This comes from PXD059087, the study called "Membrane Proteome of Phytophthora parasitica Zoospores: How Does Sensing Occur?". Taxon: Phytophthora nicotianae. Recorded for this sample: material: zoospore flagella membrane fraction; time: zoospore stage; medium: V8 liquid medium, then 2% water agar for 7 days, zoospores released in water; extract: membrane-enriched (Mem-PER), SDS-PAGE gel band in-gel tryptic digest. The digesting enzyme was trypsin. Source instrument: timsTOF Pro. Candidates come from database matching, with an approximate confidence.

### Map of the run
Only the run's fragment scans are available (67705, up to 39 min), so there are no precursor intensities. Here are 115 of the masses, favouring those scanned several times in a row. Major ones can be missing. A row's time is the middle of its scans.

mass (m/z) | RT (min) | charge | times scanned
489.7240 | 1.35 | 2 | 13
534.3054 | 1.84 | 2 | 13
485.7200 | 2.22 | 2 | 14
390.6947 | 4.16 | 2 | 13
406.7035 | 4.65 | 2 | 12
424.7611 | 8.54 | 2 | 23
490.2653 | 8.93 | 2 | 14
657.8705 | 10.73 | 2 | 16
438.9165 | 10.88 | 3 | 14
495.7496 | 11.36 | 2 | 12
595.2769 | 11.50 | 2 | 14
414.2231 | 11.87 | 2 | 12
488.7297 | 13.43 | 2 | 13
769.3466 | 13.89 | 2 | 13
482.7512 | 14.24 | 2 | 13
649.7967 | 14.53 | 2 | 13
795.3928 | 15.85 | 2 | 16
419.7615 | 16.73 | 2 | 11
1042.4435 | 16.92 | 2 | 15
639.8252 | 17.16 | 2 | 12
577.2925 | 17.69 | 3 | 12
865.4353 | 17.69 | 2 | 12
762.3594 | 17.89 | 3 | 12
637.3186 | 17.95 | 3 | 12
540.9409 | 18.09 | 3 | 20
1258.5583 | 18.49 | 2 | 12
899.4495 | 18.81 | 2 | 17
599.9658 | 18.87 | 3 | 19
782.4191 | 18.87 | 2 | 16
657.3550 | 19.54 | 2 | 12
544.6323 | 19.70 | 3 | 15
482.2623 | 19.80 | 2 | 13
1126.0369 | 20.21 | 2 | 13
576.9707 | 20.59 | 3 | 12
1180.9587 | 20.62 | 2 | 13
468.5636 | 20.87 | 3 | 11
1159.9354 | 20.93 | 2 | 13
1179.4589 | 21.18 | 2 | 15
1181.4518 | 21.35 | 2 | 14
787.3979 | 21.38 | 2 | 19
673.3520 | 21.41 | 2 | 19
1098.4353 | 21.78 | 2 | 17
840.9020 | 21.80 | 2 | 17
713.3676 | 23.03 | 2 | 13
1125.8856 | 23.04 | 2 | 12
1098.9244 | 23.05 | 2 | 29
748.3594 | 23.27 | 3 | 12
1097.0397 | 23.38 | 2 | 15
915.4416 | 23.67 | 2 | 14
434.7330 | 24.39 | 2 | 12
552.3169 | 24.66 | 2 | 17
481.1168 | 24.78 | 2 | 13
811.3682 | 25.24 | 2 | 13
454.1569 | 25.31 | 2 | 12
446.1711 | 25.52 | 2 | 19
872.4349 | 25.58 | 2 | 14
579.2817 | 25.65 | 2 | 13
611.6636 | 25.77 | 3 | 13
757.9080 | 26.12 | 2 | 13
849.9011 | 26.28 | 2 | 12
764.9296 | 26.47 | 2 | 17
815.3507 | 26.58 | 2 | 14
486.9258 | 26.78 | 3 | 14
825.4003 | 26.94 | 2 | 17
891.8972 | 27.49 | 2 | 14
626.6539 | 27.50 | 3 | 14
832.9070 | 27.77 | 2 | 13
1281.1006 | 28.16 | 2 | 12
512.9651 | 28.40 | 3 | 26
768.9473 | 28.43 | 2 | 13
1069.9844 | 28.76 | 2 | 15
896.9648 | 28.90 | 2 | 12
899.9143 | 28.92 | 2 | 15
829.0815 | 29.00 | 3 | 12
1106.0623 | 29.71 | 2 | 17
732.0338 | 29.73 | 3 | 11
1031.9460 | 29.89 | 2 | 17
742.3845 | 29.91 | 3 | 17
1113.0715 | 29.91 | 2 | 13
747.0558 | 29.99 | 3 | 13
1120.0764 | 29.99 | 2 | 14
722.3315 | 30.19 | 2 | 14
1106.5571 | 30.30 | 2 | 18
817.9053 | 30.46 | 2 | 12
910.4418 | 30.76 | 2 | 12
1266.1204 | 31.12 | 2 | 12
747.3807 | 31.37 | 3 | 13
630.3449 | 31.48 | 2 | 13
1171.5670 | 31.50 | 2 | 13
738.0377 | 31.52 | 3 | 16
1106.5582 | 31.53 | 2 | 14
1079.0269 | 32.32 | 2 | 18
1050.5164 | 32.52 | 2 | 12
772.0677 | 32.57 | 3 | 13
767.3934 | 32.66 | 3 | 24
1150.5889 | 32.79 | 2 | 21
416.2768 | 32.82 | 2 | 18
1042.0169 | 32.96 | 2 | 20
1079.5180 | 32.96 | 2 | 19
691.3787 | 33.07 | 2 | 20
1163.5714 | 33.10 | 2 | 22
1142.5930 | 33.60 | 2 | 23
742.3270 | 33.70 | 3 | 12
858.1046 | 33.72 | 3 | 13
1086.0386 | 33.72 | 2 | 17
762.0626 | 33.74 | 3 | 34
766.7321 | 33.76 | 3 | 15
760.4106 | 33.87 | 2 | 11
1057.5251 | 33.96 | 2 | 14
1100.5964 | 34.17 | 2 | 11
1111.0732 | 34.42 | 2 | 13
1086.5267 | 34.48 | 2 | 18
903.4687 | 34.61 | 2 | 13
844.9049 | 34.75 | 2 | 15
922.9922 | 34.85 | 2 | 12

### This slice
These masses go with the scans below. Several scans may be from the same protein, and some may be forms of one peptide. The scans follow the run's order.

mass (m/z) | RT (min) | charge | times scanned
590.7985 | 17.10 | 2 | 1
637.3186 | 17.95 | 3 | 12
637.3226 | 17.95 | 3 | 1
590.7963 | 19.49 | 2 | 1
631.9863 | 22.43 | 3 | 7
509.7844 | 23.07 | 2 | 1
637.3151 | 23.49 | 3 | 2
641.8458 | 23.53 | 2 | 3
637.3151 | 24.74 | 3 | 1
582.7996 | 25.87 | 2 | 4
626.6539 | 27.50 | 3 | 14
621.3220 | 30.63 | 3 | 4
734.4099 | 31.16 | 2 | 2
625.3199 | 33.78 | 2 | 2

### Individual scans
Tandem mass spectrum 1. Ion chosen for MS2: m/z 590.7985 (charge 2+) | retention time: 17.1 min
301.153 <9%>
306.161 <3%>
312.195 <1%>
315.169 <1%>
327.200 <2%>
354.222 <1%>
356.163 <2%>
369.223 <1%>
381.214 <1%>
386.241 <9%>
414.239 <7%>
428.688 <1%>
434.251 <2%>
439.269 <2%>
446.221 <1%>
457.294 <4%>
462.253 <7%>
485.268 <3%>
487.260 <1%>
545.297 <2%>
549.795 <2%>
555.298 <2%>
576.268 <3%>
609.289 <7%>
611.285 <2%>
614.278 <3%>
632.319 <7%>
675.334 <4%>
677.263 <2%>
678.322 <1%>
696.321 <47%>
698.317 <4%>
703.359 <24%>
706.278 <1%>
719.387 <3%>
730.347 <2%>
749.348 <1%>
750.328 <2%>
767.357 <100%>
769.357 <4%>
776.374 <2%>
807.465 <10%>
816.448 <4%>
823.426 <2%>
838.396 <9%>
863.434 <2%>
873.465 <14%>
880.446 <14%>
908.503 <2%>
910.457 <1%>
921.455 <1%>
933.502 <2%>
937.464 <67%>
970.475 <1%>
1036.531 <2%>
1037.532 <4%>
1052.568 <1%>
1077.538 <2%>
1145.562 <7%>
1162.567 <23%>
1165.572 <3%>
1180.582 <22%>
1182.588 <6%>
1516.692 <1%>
Best hit: SGVGIASM[+15.9949]GVMR
Confidence: 99%
Ion assignments: {"301.153": "b4", "306.161": "y2", "386.241": "a5", "414.239": "b5", "462.253": "y4", "485.268": "b6", "609.289": "y5", "632.319": "y6-CH4SO", "696.321": "y6", "703.359": "y7-CH4SO", "749.348": "y7-H2O", "750.328": "y7-NH3", "767.357": "y7", "776.374": "b9", "816.448": "y8-CH4SO", "873.465": "y9-CH4SO", "880.446": "y8", "937.464": "y9", "1036.531": "y10", "1180.582": "prec"}

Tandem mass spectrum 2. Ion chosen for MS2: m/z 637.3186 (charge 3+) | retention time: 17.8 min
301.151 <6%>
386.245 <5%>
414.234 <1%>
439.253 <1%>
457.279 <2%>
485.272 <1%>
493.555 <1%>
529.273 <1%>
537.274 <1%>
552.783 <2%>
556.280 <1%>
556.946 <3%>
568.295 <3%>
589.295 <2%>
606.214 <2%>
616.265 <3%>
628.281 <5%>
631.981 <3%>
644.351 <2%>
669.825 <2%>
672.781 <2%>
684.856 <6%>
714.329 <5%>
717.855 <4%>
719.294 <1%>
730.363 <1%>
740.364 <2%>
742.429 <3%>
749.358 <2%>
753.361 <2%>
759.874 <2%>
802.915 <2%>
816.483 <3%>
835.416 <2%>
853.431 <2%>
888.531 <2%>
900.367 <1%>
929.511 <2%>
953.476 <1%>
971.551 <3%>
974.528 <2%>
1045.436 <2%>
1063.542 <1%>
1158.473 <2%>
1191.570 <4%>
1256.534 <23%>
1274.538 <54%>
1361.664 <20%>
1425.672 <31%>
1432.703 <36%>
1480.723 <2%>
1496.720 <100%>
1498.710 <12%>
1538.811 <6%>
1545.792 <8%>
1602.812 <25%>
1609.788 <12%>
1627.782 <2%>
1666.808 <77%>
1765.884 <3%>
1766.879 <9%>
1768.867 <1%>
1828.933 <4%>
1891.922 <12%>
Best hit: no reliable match

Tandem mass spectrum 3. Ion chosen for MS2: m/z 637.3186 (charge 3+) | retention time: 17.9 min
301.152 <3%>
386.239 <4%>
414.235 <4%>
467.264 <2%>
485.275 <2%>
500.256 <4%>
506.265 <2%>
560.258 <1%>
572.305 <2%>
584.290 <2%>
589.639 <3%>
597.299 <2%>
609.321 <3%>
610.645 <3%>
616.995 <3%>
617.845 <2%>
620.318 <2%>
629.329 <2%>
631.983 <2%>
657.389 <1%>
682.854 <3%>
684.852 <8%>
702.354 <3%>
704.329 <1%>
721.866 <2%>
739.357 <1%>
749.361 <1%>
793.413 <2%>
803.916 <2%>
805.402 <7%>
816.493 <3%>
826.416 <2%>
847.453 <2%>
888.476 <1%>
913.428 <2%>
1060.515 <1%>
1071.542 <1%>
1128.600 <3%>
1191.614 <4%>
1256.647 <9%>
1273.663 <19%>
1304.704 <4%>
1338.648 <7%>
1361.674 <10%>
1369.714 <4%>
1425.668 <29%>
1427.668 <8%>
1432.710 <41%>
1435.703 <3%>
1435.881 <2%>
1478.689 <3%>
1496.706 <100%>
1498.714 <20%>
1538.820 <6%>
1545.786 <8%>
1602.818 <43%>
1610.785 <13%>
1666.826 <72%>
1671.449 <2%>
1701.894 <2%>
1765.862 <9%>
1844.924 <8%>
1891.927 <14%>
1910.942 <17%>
Best hit: SGVGIASM[+15.9949]GVM[+31.9898]RPELAMR
Confidence: 20%
Other possibilities: SGVGIASM[+15.9949]GVMRPELAM[+31.9898]R [10%]; SGVGIASMGVM[+15.9949]RPELAM[+31.9898]R [5%]
Ion assignments (top candidate): {"301.152": "b4", "386.239": "a5", "414.235": "b5", "467.264": "b6-H2O", "485.275": "b6", "572.305": "b7", "704.329": "y12-H2O^2+", "805.402": "y14^2+", "1191.614": "y10", "1338.648": "y11", "1361.674": "y12-CH4SO", "1425.668": "y12", "1432.710": "y13-CH4SO", "1478.689": "y13-H2O", "1496.706": "y13", "1545.786": "y14-CH4SO", "1602.818": "y15-CH4SO", "1666.826": "y15", "1701.894": "y16-CH4SO", "1765.862": "y16"}

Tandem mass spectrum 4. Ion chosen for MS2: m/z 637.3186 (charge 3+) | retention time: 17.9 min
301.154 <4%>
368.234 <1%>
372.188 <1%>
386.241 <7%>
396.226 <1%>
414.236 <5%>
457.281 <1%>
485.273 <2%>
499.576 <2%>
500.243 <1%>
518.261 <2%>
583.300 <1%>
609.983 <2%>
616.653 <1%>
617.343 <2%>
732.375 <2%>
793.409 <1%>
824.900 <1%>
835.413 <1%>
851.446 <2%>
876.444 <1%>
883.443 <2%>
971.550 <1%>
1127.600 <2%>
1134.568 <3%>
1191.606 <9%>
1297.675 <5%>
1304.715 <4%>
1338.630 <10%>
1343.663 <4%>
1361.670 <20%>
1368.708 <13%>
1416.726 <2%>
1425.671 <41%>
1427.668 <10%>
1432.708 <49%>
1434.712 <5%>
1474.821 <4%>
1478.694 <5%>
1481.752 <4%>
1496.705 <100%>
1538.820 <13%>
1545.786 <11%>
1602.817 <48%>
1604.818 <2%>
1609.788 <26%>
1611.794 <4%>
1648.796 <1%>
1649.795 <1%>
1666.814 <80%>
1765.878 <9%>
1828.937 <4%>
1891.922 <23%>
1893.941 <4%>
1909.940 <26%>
Best hit: SGVGIASM[+15.9949]GVM[+31.9898]RPELAMR
Confidence: 40%
Other possibilities: SGVGIASM[+15.9949]GVMRPELAM[+31.9898]R [35%]; SGVGIASMGVM[+31.9898]RPELAM[+15.9949]R [10%]
Ion assignments (top candidate): {"301.154": "b4", "386.241": "a5", "396.226": "b5-H2O", "414.236": "b5", "457.281": "a6", "485.273": "b6", "518.261": "y8^2+", "824.900": "y15-H2O^2+", "851.446": "y16-CH4SO^2+", "883.443": "y16^2+", "1134.568": "y9", "1191.606": "y10", "1338.630": "y11", "1361.670": "y12-CH4SO", "1425.671": "y12", "1432.708": "y13-CH4SO", "1478.694": "y13-H2O", "1496.705": "y13", "1545.786": "y14-CH4SO", "1602.817": "y15-CH4SO", "1609.788": "y14", "1648.796": "y15-H2O", "1649.795": "y15-NH3", "1666.814": "y15", "1765.878": "y16", "1909.940": "prec"}

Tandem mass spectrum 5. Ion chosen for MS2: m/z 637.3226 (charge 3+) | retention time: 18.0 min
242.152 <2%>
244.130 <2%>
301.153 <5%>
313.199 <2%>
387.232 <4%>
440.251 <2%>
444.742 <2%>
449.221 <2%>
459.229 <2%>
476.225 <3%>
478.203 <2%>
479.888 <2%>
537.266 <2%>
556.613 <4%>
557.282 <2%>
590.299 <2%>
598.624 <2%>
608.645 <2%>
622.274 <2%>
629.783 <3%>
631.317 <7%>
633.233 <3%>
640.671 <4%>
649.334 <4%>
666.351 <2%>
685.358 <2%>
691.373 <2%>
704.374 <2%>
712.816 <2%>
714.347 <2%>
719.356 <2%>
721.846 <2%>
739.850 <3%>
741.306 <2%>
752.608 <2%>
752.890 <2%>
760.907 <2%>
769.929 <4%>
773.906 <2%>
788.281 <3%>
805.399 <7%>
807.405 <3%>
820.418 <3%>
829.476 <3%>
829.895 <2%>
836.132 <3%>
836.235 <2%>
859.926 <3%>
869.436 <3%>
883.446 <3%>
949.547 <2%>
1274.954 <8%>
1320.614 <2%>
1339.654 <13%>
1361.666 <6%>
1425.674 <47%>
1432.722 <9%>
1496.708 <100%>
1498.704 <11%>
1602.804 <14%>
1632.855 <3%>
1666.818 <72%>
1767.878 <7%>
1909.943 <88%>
Best hit: no reliable match

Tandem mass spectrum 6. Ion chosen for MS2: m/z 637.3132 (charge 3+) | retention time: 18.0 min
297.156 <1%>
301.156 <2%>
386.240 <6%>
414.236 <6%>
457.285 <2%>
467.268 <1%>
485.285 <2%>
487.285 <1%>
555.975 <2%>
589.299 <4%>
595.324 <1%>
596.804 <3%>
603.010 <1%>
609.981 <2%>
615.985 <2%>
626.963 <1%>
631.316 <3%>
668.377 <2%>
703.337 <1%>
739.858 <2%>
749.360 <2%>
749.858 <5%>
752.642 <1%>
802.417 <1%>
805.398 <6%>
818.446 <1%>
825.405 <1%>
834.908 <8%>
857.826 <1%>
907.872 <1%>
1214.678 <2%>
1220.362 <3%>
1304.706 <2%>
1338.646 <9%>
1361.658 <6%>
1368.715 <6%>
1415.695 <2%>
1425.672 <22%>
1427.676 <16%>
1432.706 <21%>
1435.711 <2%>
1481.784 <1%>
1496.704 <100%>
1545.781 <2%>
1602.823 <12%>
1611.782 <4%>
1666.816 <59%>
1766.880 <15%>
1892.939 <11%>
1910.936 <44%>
Best hit: SGVGIASMGVM[+31.9898]RPELAM[+15.9949]R
Confidence: 20%
Other possibilities: SGVGIASM[+15.9949]GVM[+31.9898]RPELAMR [10%]; SGVGIASM[+31.9898]GVMRPELAM[+15.9949]R [5%]
Ion assignments (top candidate): {"301.156": "b4", "386.240": "a5", "414.236": "b5", "467.268": "b6-H2O", "589.299": "y16^3+", "615.985": "prec-CH4SO^3+", "631.316": "prec-H2O^3+", "668.377": "y6-CH4SO", "703.337": "b8", "739.858": "y13-H2O^2+", "805.398": "y14^2+", "825.405": "y15-NH3^2+", "1338.646": "y11", "1425.672": "y12", "1432.706": "y13-CH4SO", "1496.704": "y13", "1602.823": "y15-CH4SO", "1666.816": "y15"}

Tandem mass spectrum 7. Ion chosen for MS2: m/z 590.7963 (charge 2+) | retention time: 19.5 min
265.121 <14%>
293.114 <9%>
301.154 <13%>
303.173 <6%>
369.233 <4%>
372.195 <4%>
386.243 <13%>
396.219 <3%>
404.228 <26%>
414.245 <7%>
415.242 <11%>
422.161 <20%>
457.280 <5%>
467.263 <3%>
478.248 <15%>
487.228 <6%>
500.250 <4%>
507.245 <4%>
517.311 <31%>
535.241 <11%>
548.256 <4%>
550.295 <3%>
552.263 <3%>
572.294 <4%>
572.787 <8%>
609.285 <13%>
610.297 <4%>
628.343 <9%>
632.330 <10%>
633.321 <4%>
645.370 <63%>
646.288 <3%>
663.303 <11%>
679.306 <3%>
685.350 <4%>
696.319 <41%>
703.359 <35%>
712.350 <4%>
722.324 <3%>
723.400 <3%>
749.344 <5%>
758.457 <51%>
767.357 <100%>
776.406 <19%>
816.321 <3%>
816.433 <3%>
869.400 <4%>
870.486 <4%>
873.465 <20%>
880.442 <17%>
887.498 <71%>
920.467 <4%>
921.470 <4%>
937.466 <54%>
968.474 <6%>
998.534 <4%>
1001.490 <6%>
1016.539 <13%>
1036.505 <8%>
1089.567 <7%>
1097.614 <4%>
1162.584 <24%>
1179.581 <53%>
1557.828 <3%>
Same precursor as scan 1, but 2 min later. A modification may sit on another residue here, which would move the fragments between the two sites. Recurring here: scan 1's b4, y5, y6, y7, y8 and y9.
Best hit: SGVGIASMGVM[+15.9949]R
Confidence: 98%
Ion assignments: {"301.154": "b4", "396.219": "b5-H2O", "414.245": "y4-CH4SO", "467.263": "b6-H2O", "478.248": "y4", "609.285": "y5", "696.319": "y6", "703.359": "y7-CH4SO", "749.344": "y7-H2O", "767.357": "y7", "873.465": "y9-CH4SO", "880.442": "y8", "937.466": "y9"}

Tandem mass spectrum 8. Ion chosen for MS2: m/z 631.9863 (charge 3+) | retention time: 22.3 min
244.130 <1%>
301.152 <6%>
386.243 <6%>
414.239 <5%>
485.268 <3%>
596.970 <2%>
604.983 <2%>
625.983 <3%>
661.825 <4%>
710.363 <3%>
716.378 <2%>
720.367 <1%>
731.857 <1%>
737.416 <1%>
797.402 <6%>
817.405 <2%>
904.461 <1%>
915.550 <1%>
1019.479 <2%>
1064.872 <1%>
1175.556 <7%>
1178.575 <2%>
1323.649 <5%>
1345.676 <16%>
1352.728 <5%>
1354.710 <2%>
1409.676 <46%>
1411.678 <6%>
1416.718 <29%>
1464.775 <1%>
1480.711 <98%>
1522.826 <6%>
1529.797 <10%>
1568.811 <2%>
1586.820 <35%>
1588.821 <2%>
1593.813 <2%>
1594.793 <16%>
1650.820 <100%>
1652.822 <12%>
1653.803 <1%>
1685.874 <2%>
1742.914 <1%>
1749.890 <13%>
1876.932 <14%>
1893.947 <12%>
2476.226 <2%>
Relative to scan 1, this peptide measures about 713.35 Da heavier. The peaks in common include scan 1's b4 and b5. Moved by the same mass: that scan's y6 to 1409.676 (y12 here), y7 to 1480.711 (y13 here), y9 to 1650.820 (y15 here), y10 to 1749.890 (y16 here).
Best hit: SGVGIASM[+15.9949]GVM[+15.9949]RPELAMR
Confidence: 90%
Ion assignments: {"244.130": "b3", "301.152": "b4", "386.243": "a5", "414.239": "b5", "625.983": "prec-H2O^3+", "661.825": "y11^2+", "716.378": "y6", "731.857": "y13-H2O^2+", "797.402": "y14^2+", "817.405": "y15-NH3^2+", "1178.575": "b12", "1345.676": "y12-CH4SO", "1409.676": "y12", "1416.718": "y13-CH4SO", "1480.711": "y13", "1529.797": "y14-CH4SO", "1586.820": "y15-CH4SO", "1650.820": "y15", "1742.914": "y17-CH4SO", "1749.890": "y16", "1893.947": "prec"}

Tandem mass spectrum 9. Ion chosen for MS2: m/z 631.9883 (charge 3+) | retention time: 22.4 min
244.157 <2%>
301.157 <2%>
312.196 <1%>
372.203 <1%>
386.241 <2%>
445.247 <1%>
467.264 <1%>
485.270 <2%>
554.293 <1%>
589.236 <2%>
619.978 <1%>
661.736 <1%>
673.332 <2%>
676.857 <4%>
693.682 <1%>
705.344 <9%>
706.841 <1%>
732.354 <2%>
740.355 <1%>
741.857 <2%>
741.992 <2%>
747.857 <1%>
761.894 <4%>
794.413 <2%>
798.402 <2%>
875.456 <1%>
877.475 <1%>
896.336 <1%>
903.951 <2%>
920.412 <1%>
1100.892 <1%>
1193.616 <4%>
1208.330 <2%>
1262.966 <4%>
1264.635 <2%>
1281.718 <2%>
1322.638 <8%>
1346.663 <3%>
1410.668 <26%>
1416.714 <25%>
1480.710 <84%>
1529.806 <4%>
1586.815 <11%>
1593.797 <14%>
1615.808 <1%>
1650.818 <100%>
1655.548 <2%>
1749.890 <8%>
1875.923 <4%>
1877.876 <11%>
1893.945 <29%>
Best hit: SGVGIASM[+15.9949]GVM[+15.9949]RPELAMR
Confidence: 35%
Other possibilities: SGVGIASMGVM[+15.9949]RPELAM[+15.9949]R [30%]; SGVGIASM[+15.9949]GVMRPELAM[+15.9949]R [25%]
Ion assignments (top candidate): {"301.157": "y5-H2O^2+", "467.264": "b6-H2O", "485.270": "b6", "554.293": "b7-H2O", "705.344": "y12^2+", "732.354": "y13-NH3^2+", "875.456": "y16^2+", "903.951": "y17^2+", "1322.638": "y11", "1416.714": "y13-CH4SO", "1480.710": "y13", "1529.806": "y14-CH4SO", "1586.815": "y15-CH4SO", "1593.797": "y14", "1650.818": "y15", "1749.890": "y16", "1893.945": "prec"}

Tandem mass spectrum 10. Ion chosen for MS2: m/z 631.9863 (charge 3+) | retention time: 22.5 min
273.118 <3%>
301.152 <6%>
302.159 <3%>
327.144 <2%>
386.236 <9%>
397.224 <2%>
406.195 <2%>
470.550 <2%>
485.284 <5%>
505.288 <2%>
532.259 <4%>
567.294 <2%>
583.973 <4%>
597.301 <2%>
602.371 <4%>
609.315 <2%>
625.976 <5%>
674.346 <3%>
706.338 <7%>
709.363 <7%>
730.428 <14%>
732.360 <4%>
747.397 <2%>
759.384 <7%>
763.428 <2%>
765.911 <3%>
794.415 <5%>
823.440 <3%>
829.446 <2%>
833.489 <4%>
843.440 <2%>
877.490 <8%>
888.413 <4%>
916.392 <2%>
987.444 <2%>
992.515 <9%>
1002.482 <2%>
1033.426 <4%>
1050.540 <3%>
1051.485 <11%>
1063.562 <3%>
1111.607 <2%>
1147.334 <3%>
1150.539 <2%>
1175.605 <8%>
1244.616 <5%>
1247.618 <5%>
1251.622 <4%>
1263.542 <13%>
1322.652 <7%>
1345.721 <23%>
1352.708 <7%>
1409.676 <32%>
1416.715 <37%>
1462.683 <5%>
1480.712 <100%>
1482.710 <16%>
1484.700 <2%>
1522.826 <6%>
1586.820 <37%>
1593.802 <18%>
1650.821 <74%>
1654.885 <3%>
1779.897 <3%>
The same precursor as scan 8 and at about the same time. Shared peaks include scan 8's b4, y12, y13 and y15.
Best hit: SGVGIASM[+15.9949]GVM[+15.9949]RPELAMR
Confidence: 70%
Other possibilities: SGVGIASM[+15.9949]GVMRPELAM[+15.9949]R [20%]
Ion assignments (top candidate): {"301.152": "b4", "625.976": "prec-H2O^3+", "759.384": "b15^2+", "1002.482": "y8-NH3", "1111.607": "y10-CH4SO", "1175.605": "y10", "1322.652": "y11", "1409.676": "y12", "1416.715": "y13-CH4SO", "1480.712": "y13", "1586.820": "y15-CH4SO", "1593.802": "y14", "1650.821": "y15"}
Probable co-eluting peptide: NSADFGASQVLR (2+, m/z 632.82): y7 730.428, y8 877.490, y9 992.515, y10 1063.562

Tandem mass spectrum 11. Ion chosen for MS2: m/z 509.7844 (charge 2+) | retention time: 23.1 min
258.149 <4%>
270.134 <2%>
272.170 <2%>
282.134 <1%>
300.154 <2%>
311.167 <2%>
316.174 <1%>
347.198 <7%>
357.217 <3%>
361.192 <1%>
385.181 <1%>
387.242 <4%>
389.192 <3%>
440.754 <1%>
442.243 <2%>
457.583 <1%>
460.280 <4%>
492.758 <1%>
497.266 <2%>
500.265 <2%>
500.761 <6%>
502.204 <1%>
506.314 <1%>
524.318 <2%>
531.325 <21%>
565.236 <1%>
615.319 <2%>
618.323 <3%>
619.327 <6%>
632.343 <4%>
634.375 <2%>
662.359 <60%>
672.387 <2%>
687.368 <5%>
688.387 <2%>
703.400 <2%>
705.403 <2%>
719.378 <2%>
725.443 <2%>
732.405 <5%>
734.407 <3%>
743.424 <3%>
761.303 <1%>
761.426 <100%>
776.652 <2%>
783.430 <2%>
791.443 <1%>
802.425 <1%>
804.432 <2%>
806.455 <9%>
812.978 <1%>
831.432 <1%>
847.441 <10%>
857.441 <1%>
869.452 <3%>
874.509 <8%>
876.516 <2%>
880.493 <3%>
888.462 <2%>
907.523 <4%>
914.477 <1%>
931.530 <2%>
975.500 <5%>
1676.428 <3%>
Best hit: SGIVMAIAEK
Confidence: 99%
Ion assignments: {"258.149": "b3", "316.174": "internal-MAI", "347.198": "y3", "357.217": "b4", "460.280": "y4", "531.325": "y5", "662.359": "y6", "672.387": "b7", "743.424": "b8", "761.426": "y7", "874.509": "y8", "931.530": "y9"}

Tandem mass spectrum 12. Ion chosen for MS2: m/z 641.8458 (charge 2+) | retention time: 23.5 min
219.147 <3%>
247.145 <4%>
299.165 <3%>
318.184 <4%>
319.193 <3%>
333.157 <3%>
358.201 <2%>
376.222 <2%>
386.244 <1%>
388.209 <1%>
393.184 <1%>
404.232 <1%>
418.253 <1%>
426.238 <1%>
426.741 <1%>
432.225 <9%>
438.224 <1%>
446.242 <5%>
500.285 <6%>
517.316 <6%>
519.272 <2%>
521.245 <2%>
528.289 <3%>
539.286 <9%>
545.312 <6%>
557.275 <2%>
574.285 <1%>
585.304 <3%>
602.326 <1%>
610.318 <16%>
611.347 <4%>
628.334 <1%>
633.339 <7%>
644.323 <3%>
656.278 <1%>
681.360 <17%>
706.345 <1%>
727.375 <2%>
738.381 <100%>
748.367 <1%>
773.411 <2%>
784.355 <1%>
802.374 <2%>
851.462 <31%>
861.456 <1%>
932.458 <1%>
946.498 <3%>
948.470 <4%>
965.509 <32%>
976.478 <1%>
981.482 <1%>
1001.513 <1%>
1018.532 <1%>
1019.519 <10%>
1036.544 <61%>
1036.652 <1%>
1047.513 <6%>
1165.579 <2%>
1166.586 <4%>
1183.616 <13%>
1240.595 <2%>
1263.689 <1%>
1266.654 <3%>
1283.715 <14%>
Best hit: VFANLGAAYGTAK
Confidence: 99%
Ion assignments: {"219.147": "a2", "247.145": "b2", "318.184": "b3", "319.193": "y3", "333.157": "internal-FAN", "376.222": "y4", "404.232": "a4", "426.238": "y9^2+", "432.225": "b4", "446.242": "internal-FANL", "517.316": "a5", "528.289": "b5-NH3", "539.286": "y5", "545.312": "b5", "585.304": "b6-NH3", "602.326": "b6", "610.318": "y6", "633.339": "prec-NH3^2+", "681.360": "y7", "727.375": "b8-NH3", "738.381": "y8", "851.462": "y9", "948.470": "y10-NH3", "965.509": "y10", "1018.532": "y11-H2O", "1019.519": "y11-NH3", "1036.544": "y11", "1047.513": "b11-H2O", "1166.586": "y12-NH3", "1183.616": "y12"}

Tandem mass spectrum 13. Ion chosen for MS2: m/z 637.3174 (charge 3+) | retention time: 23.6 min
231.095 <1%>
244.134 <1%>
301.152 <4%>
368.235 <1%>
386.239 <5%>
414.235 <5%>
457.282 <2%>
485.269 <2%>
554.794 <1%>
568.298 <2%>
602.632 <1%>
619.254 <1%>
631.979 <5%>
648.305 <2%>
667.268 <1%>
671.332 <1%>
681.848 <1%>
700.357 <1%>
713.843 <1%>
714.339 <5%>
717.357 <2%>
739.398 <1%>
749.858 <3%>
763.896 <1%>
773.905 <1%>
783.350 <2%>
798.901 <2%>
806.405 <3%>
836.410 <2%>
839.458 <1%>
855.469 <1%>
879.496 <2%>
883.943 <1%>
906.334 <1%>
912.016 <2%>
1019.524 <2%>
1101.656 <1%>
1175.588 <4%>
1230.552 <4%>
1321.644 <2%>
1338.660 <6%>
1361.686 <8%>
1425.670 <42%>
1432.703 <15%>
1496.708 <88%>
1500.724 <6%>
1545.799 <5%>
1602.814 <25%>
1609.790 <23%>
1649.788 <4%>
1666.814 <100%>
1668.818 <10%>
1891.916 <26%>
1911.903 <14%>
Best hit: SGVGIASM[+31.9898]GVM[+15.9949]RPELAMR
Confidence: 20%
Other possibilities: SGVGIASM[+31.9898]GVMRPELAM[+15.9949]R [10%]
Ion assignments (top candidate): {"244.134": "b3", "301.152": "b4", "386.239": "a5", "414.235": "b5", "457.282": "a6", "485.269": "b6", "1019.524": "y8", "1425.670": "y12", "1432.703": "y13-CH4SO", "1496.708": "y13", "1545.799": "y14-CH4SO", "1602.814": "y15-CH4SO", "1609.790": "y14", "1649.788": "y15-NH3", "1666.814": "y15"}

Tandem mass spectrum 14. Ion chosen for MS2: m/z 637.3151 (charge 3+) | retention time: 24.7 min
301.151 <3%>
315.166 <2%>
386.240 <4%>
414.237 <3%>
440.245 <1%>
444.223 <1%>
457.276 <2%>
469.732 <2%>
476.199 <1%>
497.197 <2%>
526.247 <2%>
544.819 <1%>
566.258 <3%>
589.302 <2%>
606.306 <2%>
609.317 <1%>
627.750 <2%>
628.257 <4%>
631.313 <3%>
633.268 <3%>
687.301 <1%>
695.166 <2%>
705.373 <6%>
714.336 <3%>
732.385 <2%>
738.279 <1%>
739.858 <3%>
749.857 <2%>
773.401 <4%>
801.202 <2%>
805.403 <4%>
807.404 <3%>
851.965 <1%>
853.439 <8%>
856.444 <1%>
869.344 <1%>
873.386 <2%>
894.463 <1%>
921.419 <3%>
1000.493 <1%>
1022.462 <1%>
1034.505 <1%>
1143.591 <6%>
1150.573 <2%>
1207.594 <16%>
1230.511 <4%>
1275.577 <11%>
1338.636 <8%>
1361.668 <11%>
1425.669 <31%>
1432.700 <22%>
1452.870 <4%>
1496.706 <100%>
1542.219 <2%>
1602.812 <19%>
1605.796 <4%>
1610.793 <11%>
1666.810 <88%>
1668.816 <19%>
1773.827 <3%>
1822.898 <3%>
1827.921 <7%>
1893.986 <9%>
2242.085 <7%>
Compared with scan 8, the neutral mass is about 15.99 Da heavier. Shared peaks include that scan's b4 and b5. Shifted by that mass, divided by the ion's charge: scan 8's y12 to 1425.669, y13 to 1496.706, y14^2+ to 805.403, y15 to 1666.810.
Best hit: SGVGIASMGVM[+31.9898]RPELAM[+15.9949]R
Confidence: 85%
Ion assignments: {"301.151": "b4", "386.240": "a5", "414.237": "b5", "589.302": "y16^3+", "631.313": "prec-H2O^3+", "739.858": "y13-H2O^2+", "773.401": "y14-CH4SO^2+", "805.403": "y14^2+", "1022.462": "b11", "1143.591": "y10-CH4SO", "1150.573": "y9", "1207.594": "y10", "1338.636": "y11", "1361.668": "y12-CH4SO", "1425.669": "y12", "1432.700": "y13-CH4SO", "1496.706": "y13", "1602.812": "y15-CH4SO", "1666.810": "y15", "1822.898": "y17"}

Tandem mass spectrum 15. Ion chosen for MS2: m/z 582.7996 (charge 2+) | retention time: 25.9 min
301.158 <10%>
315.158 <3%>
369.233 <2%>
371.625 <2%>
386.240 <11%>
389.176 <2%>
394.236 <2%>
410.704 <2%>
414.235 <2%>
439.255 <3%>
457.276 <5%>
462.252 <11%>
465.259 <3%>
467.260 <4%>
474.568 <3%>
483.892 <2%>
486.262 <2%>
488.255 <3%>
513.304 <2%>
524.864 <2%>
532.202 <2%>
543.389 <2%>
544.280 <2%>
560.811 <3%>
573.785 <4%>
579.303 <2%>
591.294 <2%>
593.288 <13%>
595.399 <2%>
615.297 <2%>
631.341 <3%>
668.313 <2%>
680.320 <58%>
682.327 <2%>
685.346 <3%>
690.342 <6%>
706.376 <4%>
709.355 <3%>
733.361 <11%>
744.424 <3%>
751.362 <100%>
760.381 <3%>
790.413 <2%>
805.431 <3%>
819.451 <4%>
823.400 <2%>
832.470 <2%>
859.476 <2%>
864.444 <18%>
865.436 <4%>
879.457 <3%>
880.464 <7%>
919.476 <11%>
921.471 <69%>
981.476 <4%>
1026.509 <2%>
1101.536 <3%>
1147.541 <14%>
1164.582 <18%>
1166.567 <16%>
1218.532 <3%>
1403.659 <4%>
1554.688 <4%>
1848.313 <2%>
Compared with scan 7, this peptide measures about 15.99 Da lighter. Shifted by that mass: scan 7's y4 to 462.252, y5 to 593.288, y6 to 680.320, y7 to 751.362, y8 to 864.444.
Best hit: SGVGIASMGVMR
Confidence: 99%
Ion assignments: {"386.240": "a5", "414.235": "b5", "462.252": "y4", "467.260": "b6-H2O", "573.785": "prec-H2O^2+", "593.288": "y5", "680.320": "y6", "685.346": "b8-H2O", "733.361": "y7-H2O", "751.362": "y7", "760.381": "b9", "864.444": "y8", "921.471": "y9", "1164.582": "prec"}

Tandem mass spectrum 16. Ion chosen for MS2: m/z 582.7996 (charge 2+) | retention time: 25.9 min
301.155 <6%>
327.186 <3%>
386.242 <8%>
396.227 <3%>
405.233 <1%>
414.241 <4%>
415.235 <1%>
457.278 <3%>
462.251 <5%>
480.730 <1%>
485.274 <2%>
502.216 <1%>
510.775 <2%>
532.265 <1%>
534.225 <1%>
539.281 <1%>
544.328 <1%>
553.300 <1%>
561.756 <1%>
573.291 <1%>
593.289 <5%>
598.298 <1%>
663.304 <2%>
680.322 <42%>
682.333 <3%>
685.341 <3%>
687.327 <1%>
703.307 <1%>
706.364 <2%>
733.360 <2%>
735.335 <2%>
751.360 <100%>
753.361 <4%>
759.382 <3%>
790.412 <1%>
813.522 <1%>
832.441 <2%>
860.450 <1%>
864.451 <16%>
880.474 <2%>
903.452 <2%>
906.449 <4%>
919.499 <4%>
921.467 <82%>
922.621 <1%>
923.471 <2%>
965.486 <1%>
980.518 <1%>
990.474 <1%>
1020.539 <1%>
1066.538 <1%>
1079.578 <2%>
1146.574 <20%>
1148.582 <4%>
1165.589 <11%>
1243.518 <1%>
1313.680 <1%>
The same precursor as scan 15 and at about the same time. Shared peaks include scan 15's b5, y4, y5, y6, y7, y8 and y9.
Best hit: SGVGIASMGVMR
Confidence: 99%
Ion assignments: {"301.155": "b4", "386.242": "a5", "396.227": "b5-H2O", "405.233": "y3", "414.241": "b5", "457.278": "a6", "462.251": "y4", "485.274": "b6", "510.775": "y10^2+", "539.281": "y11^2+", "593.289": "y5", "663.304": "y6-NH3", "680.322": "y6", "685.341": "b8-H2O", "733.360": "y7-H2O", "751.360": "y7", "864.451": "y8", "903.452": "y9-H2O", "921.467": "y9", "990.474": "b11", "1020.539": "y10"}

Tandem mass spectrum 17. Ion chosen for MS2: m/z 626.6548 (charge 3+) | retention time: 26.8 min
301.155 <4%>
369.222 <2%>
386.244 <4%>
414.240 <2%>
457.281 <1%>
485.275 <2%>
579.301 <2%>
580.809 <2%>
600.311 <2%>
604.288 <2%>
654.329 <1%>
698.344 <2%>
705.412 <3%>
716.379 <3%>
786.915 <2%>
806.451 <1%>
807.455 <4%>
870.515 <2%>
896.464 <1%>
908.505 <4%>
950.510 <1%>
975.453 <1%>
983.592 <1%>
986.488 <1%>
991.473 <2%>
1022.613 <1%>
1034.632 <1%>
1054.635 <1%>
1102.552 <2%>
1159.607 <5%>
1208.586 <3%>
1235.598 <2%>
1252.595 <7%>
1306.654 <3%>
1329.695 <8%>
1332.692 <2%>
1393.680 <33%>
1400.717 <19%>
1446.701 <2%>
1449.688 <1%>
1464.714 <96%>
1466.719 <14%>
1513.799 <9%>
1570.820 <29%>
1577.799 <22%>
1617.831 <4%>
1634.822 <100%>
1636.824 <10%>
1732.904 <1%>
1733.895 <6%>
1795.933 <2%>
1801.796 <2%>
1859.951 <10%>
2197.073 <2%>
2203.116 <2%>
Against scan 8, the neutral mass is about 15.99 Da lighter. The peaks in common include scan 8's b4, b5 and y6. Shifted by that mass: scan 8's y12 to 1393.680, y13 to 1464.714, y15 to 1634.822, y16 to 1733.895.
Best hit: SGVGIASM[+15.9949]GVMRPELAMR
Confidence: 85%
Ion assignments: {"301.155": "b4", "386.244": "a5", "414.240": "b5", "457.281": "a6", "485.275": "b6", "716.379": "y6", "986.488": "y8-NH3", "1159.607": "y10", "1306.654": "y11", "1393.680": "y12", "1400.717": "y13-CH4SO", "1446.701": "y13-H2O", "1464.714": "y13", "1513.799": "y14-CH4SO", "1570.820": "y15-CH4SO", "1577.799": "y14", "1634.822": "y15", "1733.895": "y16"}

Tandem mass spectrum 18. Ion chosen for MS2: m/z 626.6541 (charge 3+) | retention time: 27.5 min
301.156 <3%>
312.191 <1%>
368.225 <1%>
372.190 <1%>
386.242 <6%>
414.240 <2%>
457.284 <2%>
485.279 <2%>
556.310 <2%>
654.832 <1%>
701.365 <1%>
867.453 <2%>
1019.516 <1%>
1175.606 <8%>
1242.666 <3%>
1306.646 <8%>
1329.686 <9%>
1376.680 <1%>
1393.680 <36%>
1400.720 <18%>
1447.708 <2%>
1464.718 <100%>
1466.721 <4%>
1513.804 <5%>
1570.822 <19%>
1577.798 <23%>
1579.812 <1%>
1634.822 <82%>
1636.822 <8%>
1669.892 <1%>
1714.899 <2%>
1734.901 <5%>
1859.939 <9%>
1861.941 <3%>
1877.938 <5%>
Best hit: SGVGIASMGVM[+15.9949]RPELAMR
Confidence: 45%
Other possibilities: SGVGIASMGVMRPELAM[+15.9949]R [45%]
Ion assignments (top candidate): {"386.242": "a5", "414.240": "b5", "485.279": "b6", "867.453": "y16^2+", "1019.516": "y8", "1175.606": "y10", "1306.646": "y11", "1329.686": "y12-CH4SO", "1393.680": "y12", "1400.720": "y13-CH4SO", "1464.718": "y13", "1513.804": "y14-CH4SO", "1570.822": "y15-CH4SO", "1577.798": "y14", "1634.822": "y15", "1669.892": "y16-CH4SO", "1877.938": "prec"}

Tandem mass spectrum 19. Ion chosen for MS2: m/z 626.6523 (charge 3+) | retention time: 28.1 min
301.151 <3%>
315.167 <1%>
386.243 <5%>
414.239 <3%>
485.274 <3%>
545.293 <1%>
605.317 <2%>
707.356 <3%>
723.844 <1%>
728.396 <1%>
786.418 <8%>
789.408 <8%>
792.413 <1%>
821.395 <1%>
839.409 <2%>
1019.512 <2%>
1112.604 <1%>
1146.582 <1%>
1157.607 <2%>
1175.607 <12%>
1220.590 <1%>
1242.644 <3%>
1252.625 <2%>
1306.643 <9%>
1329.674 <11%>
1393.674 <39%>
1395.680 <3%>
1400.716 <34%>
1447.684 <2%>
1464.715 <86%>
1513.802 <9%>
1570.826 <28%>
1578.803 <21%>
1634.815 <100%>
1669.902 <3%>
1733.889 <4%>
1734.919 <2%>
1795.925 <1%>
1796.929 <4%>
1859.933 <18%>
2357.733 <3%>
Same precursor as scan 17. A modification may sit on another residue here, which would move the fragments between the two sites. The peaks in common include that scan's b4, b5, b6, y11, y12, y13, y15 and y16.
Best hit: SGVGIASMGVMRPELAM[+15.9949]R
Confidence: 80%
Other possibilities: SGVGIASMGVM[+15.9949]RPELAMR [20%]
Ion assignments (top candidate): {"301.151": "b4", "386.243": "a5", "414.239": "b5", "485.274": "b6", "605.317": "prec-CH4SO^3+", "723.844": "y13-H2O^2+", "789.408": "y14^2+", "1019.512": "y8", "1146.582": "b12", "1157.607": "y10-H2O", "1175.607": "y10", "1242.644": "y11-CH4SO", "1306.643": "y11", "1329.674": "y12-CH4SO", "1393.674": "y12", "1400.716": "y13-CH4SO", "1447.684": "y13-NH3", "1464.715": "y13", "1513.802": "y14-CH4SO", "1570.826": "y15-CH4SO", "1634.815": "y15", "1733.889": "y16"}

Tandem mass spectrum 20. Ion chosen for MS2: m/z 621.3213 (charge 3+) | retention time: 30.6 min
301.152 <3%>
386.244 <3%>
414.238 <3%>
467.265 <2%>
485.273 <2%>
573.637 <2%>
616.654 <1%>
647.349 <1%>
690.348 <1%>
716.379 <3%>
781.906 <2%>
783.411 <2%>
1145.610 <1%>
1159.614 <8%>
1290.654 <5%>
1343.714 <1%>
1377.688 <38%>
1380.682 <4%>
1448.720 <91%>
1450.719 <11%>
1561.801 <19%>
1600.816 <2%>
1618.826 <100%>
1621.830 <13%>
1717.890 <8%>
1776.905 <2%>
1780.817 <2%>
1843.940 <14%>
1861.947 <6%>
Compared with scan 17, the neutral mass is about 16.00 Da lighter. Shared peaks include scan 17's b4, b5, b6, y6 and y10. Shifted by that mass: scan 17's y11 to 1290.654, y12 to 1377.688, y13 to 1448.720, y14 to 1561.801, y15 to 1618.826.
Best hit: SGVGIASMGVMRPELAMR
Confidence: 90%
Ion assignments: {"301.152": "b4", "386.244": "a5", "414.238": "b5", "467.265": "b6-H2O", "485.273": "b6", "716.379": "y6", "1159.614": "y10", "1290.654": "y11", "1377.688": "y12", "1448.720": "y13", "1561.801": "y14", "1600.816": "y15-H2O", "1618.826": "y15", "1717.890": "y16", "1861.947": "prec"}

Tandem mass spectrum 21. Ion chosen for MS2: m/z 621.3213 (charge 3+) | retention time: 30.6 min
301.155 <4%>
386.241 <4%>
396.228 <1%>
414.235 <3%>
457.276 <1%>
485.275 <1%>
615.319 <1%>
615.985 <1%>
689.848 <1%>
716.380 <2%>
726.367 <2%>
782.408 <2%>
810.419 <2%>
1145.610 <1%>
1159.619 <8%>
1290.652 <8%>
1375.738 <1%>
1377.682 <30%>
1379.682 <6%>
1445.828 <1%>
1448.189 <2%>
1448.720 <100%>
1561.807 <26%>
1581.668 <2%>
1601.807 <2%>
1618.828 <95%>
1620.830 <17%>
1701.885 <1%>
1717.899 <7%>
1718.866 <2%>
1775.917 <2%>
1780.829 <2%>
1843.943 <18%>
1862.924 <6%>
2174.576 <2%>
The same precursor as scan 20 and at about the same time. Recurring here: that scan's y6, y10, y11, y12, y13, y14, y15 and y16.
Best hit: SGVGIASMGVMRPELAMR
Confidence: 90%
Ion assignments: {"301.155": "b4", "386.241": "a5", "396.228": "b5-H2O", "414.235": "b5", "457.276": "a6", "485.275": "b6", "615.319": "prec-H2O^3+", "716.380": "y6", "1159.619": "y10", "1290.652": "y11", "1377.682": "y12", "1448.720": "y13", "1561.807": "y14", "1601.807": "y15-NH3", "1618.828": "y15", "1717.899": "y16"}

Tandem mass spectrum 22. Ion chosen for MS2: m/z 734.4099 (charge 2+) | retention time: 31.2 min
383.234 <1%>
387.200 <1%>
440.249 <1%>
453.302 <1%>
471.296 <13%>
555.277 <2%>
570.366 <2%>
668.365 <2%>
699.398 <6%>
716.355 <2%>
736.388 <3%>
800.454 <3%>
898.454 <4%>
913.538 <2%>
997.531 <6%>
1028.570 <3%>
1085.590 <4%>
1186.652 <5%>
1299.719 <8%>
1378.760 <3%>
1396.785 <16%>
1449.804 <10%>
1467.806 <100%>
Best hit: APLTGDLTEVPGIGK
Confidence: 99%
Ion assignments: {"383.234": "b4", "440.249": "b5", "471.296": "y5", "555.277": "b6", "570.366": "y6", "668.365": "b7", "699.398": "y7", "800.454": "y8", "898.454": "b9", "913.538": "y9", "997.531": "b10", "1028.570": "y10", "1085.590": "y11", "1186.652": "y12", "1299.719": "y13", "1378.760": "y14-H2O", "1396.785": "y14", "1467.806": "prec"}

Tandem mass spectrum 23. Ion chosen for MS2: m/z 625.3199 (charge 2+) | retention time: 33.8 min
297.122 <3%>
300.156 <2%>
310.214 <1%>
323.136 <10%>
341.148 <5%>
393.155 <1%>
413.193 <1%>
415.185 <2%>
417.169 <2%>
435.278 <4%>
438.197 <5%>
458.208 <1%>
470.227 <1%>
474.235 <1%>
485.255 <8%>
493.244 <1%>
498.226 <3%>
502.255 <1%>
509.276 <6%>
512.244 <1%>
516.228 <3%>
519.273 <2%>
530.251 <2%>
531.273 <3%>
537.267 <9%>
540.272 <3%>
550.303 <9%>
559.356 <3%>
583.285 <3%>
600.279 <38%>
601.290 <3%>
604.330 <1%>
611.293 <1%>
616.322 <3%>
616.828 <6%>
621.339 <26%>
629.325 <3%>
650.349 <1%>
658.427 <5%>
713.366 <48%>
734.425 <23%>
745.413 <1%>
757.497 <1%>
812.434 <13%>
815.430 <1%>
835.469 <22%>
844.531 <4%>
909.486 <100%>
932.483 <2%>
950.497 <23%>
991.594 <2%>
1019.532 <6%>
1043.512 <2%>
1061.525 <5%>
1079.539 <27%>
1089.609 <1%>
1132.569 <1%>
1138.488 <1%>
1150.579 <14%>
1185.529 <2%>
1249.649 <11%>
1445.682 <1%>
Best hit: VAEDTLADFLR
Confidence: 90%
Ion assignments: {"300.156": "b3", "415.185": "b4", "435.278": "y3", "498.226": "b5-H2O", "516.228": "b5", "531.273": "y9-H2O^2+", "540.272": "y9^2+", "550.303": "y4", "616.322": "prec-H2O^2+", "621.339": "y5", "629.325": "b6", "734.425": "y6", "835.469": "y7", "932.483": "y8-H2O", "950.497": "y8", "1061.525": "y9-H2O", "1079.539": "y9", "1132.569": "y10-H2O", "1150.579": "y10", "1249.649": "prec"}

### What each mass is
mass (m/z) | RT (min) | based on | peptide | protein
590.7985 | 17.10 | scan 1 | SGVGIASM[+15.9949]GVMR | V-type proton ATPase proteolipid subunit (W2LAN8)
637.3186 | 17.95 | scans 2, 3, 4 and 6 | SGVGIASM[+15.9949]GVM[+31.9898]RPELAMR (site uncertain) | V-type proton ATPase proteolipid subunit (W2LAN8)
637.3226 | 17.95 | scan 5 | no label | -
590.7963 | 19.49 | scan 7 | SGVGIASMGVM[+15.9949]R | V-type proton ATPase proteolipid subunit (W2LAN8)
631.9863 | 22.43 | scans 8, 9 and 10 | SGVGIASM[+15.9949]GVM[+15.9949]RPELAMR | V-type proton ATPase proteolipid subunit (W2LAN8)
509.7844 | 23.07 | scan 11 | SGIVMAIAEK | Uncharacterized protein (W2LC37)
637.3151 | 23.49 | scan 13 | SGVGIASM[+31.9898]GVM[+15.9949]RPELAMR (only a guess) | V-type proton ATPase proteolipid subunit (W2LAN8), if the peptide is right
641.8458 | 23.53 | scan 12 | VFANLGAAYGTAK | V-type proton ATPase proteolipid subunit (W2LAN8)
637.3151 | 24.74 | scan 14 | SGVGIASMGVM[+31.9898]RPELAM[+15.9949]R | V-type proton ATPase proteolipid subunit (W2LAN8)
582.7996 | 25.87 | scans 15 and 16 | SGVGIASMGVMR | V-type proton ATPase proteolipid subunit (W2LAN8)
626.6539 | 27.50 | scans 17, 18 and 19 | SGVGIASM[+15.9949]GVMRPELAMR | V-type proton ATPase proteolipid subunit (W2LAN8)
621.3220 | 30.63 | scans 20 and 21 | SGVGIASMGVMRPELAMR | V-type proton ATPase proteolipid subunit (W2LAN8)
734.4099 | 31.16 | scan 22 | APLTGDLTEVPGIGK | Uncharacterized protein (W2LC37)
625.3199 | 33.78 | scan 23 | VAEDTLADFLR | Uncharacterized protein (W2LC37)

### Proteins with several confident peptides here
- Scans 1, 4, 7, 8, 9, 10, 12, 14, 15, 16, 17, 18, 19, 20 and 21: 3 peptides of V-type proton ATPase proteolipid subunit (AM587_10011802, W2LAN8). These scans cover residues 27-57 of its 171 residues. Scans 3, 6 and 13 may belong here too.
- Scans 11, 22 and 23: 3 peptides of Uncharacterized protein (L917_07672, W2LC37). These scans cover residues 12-37 and 101-110 of its 125 residues.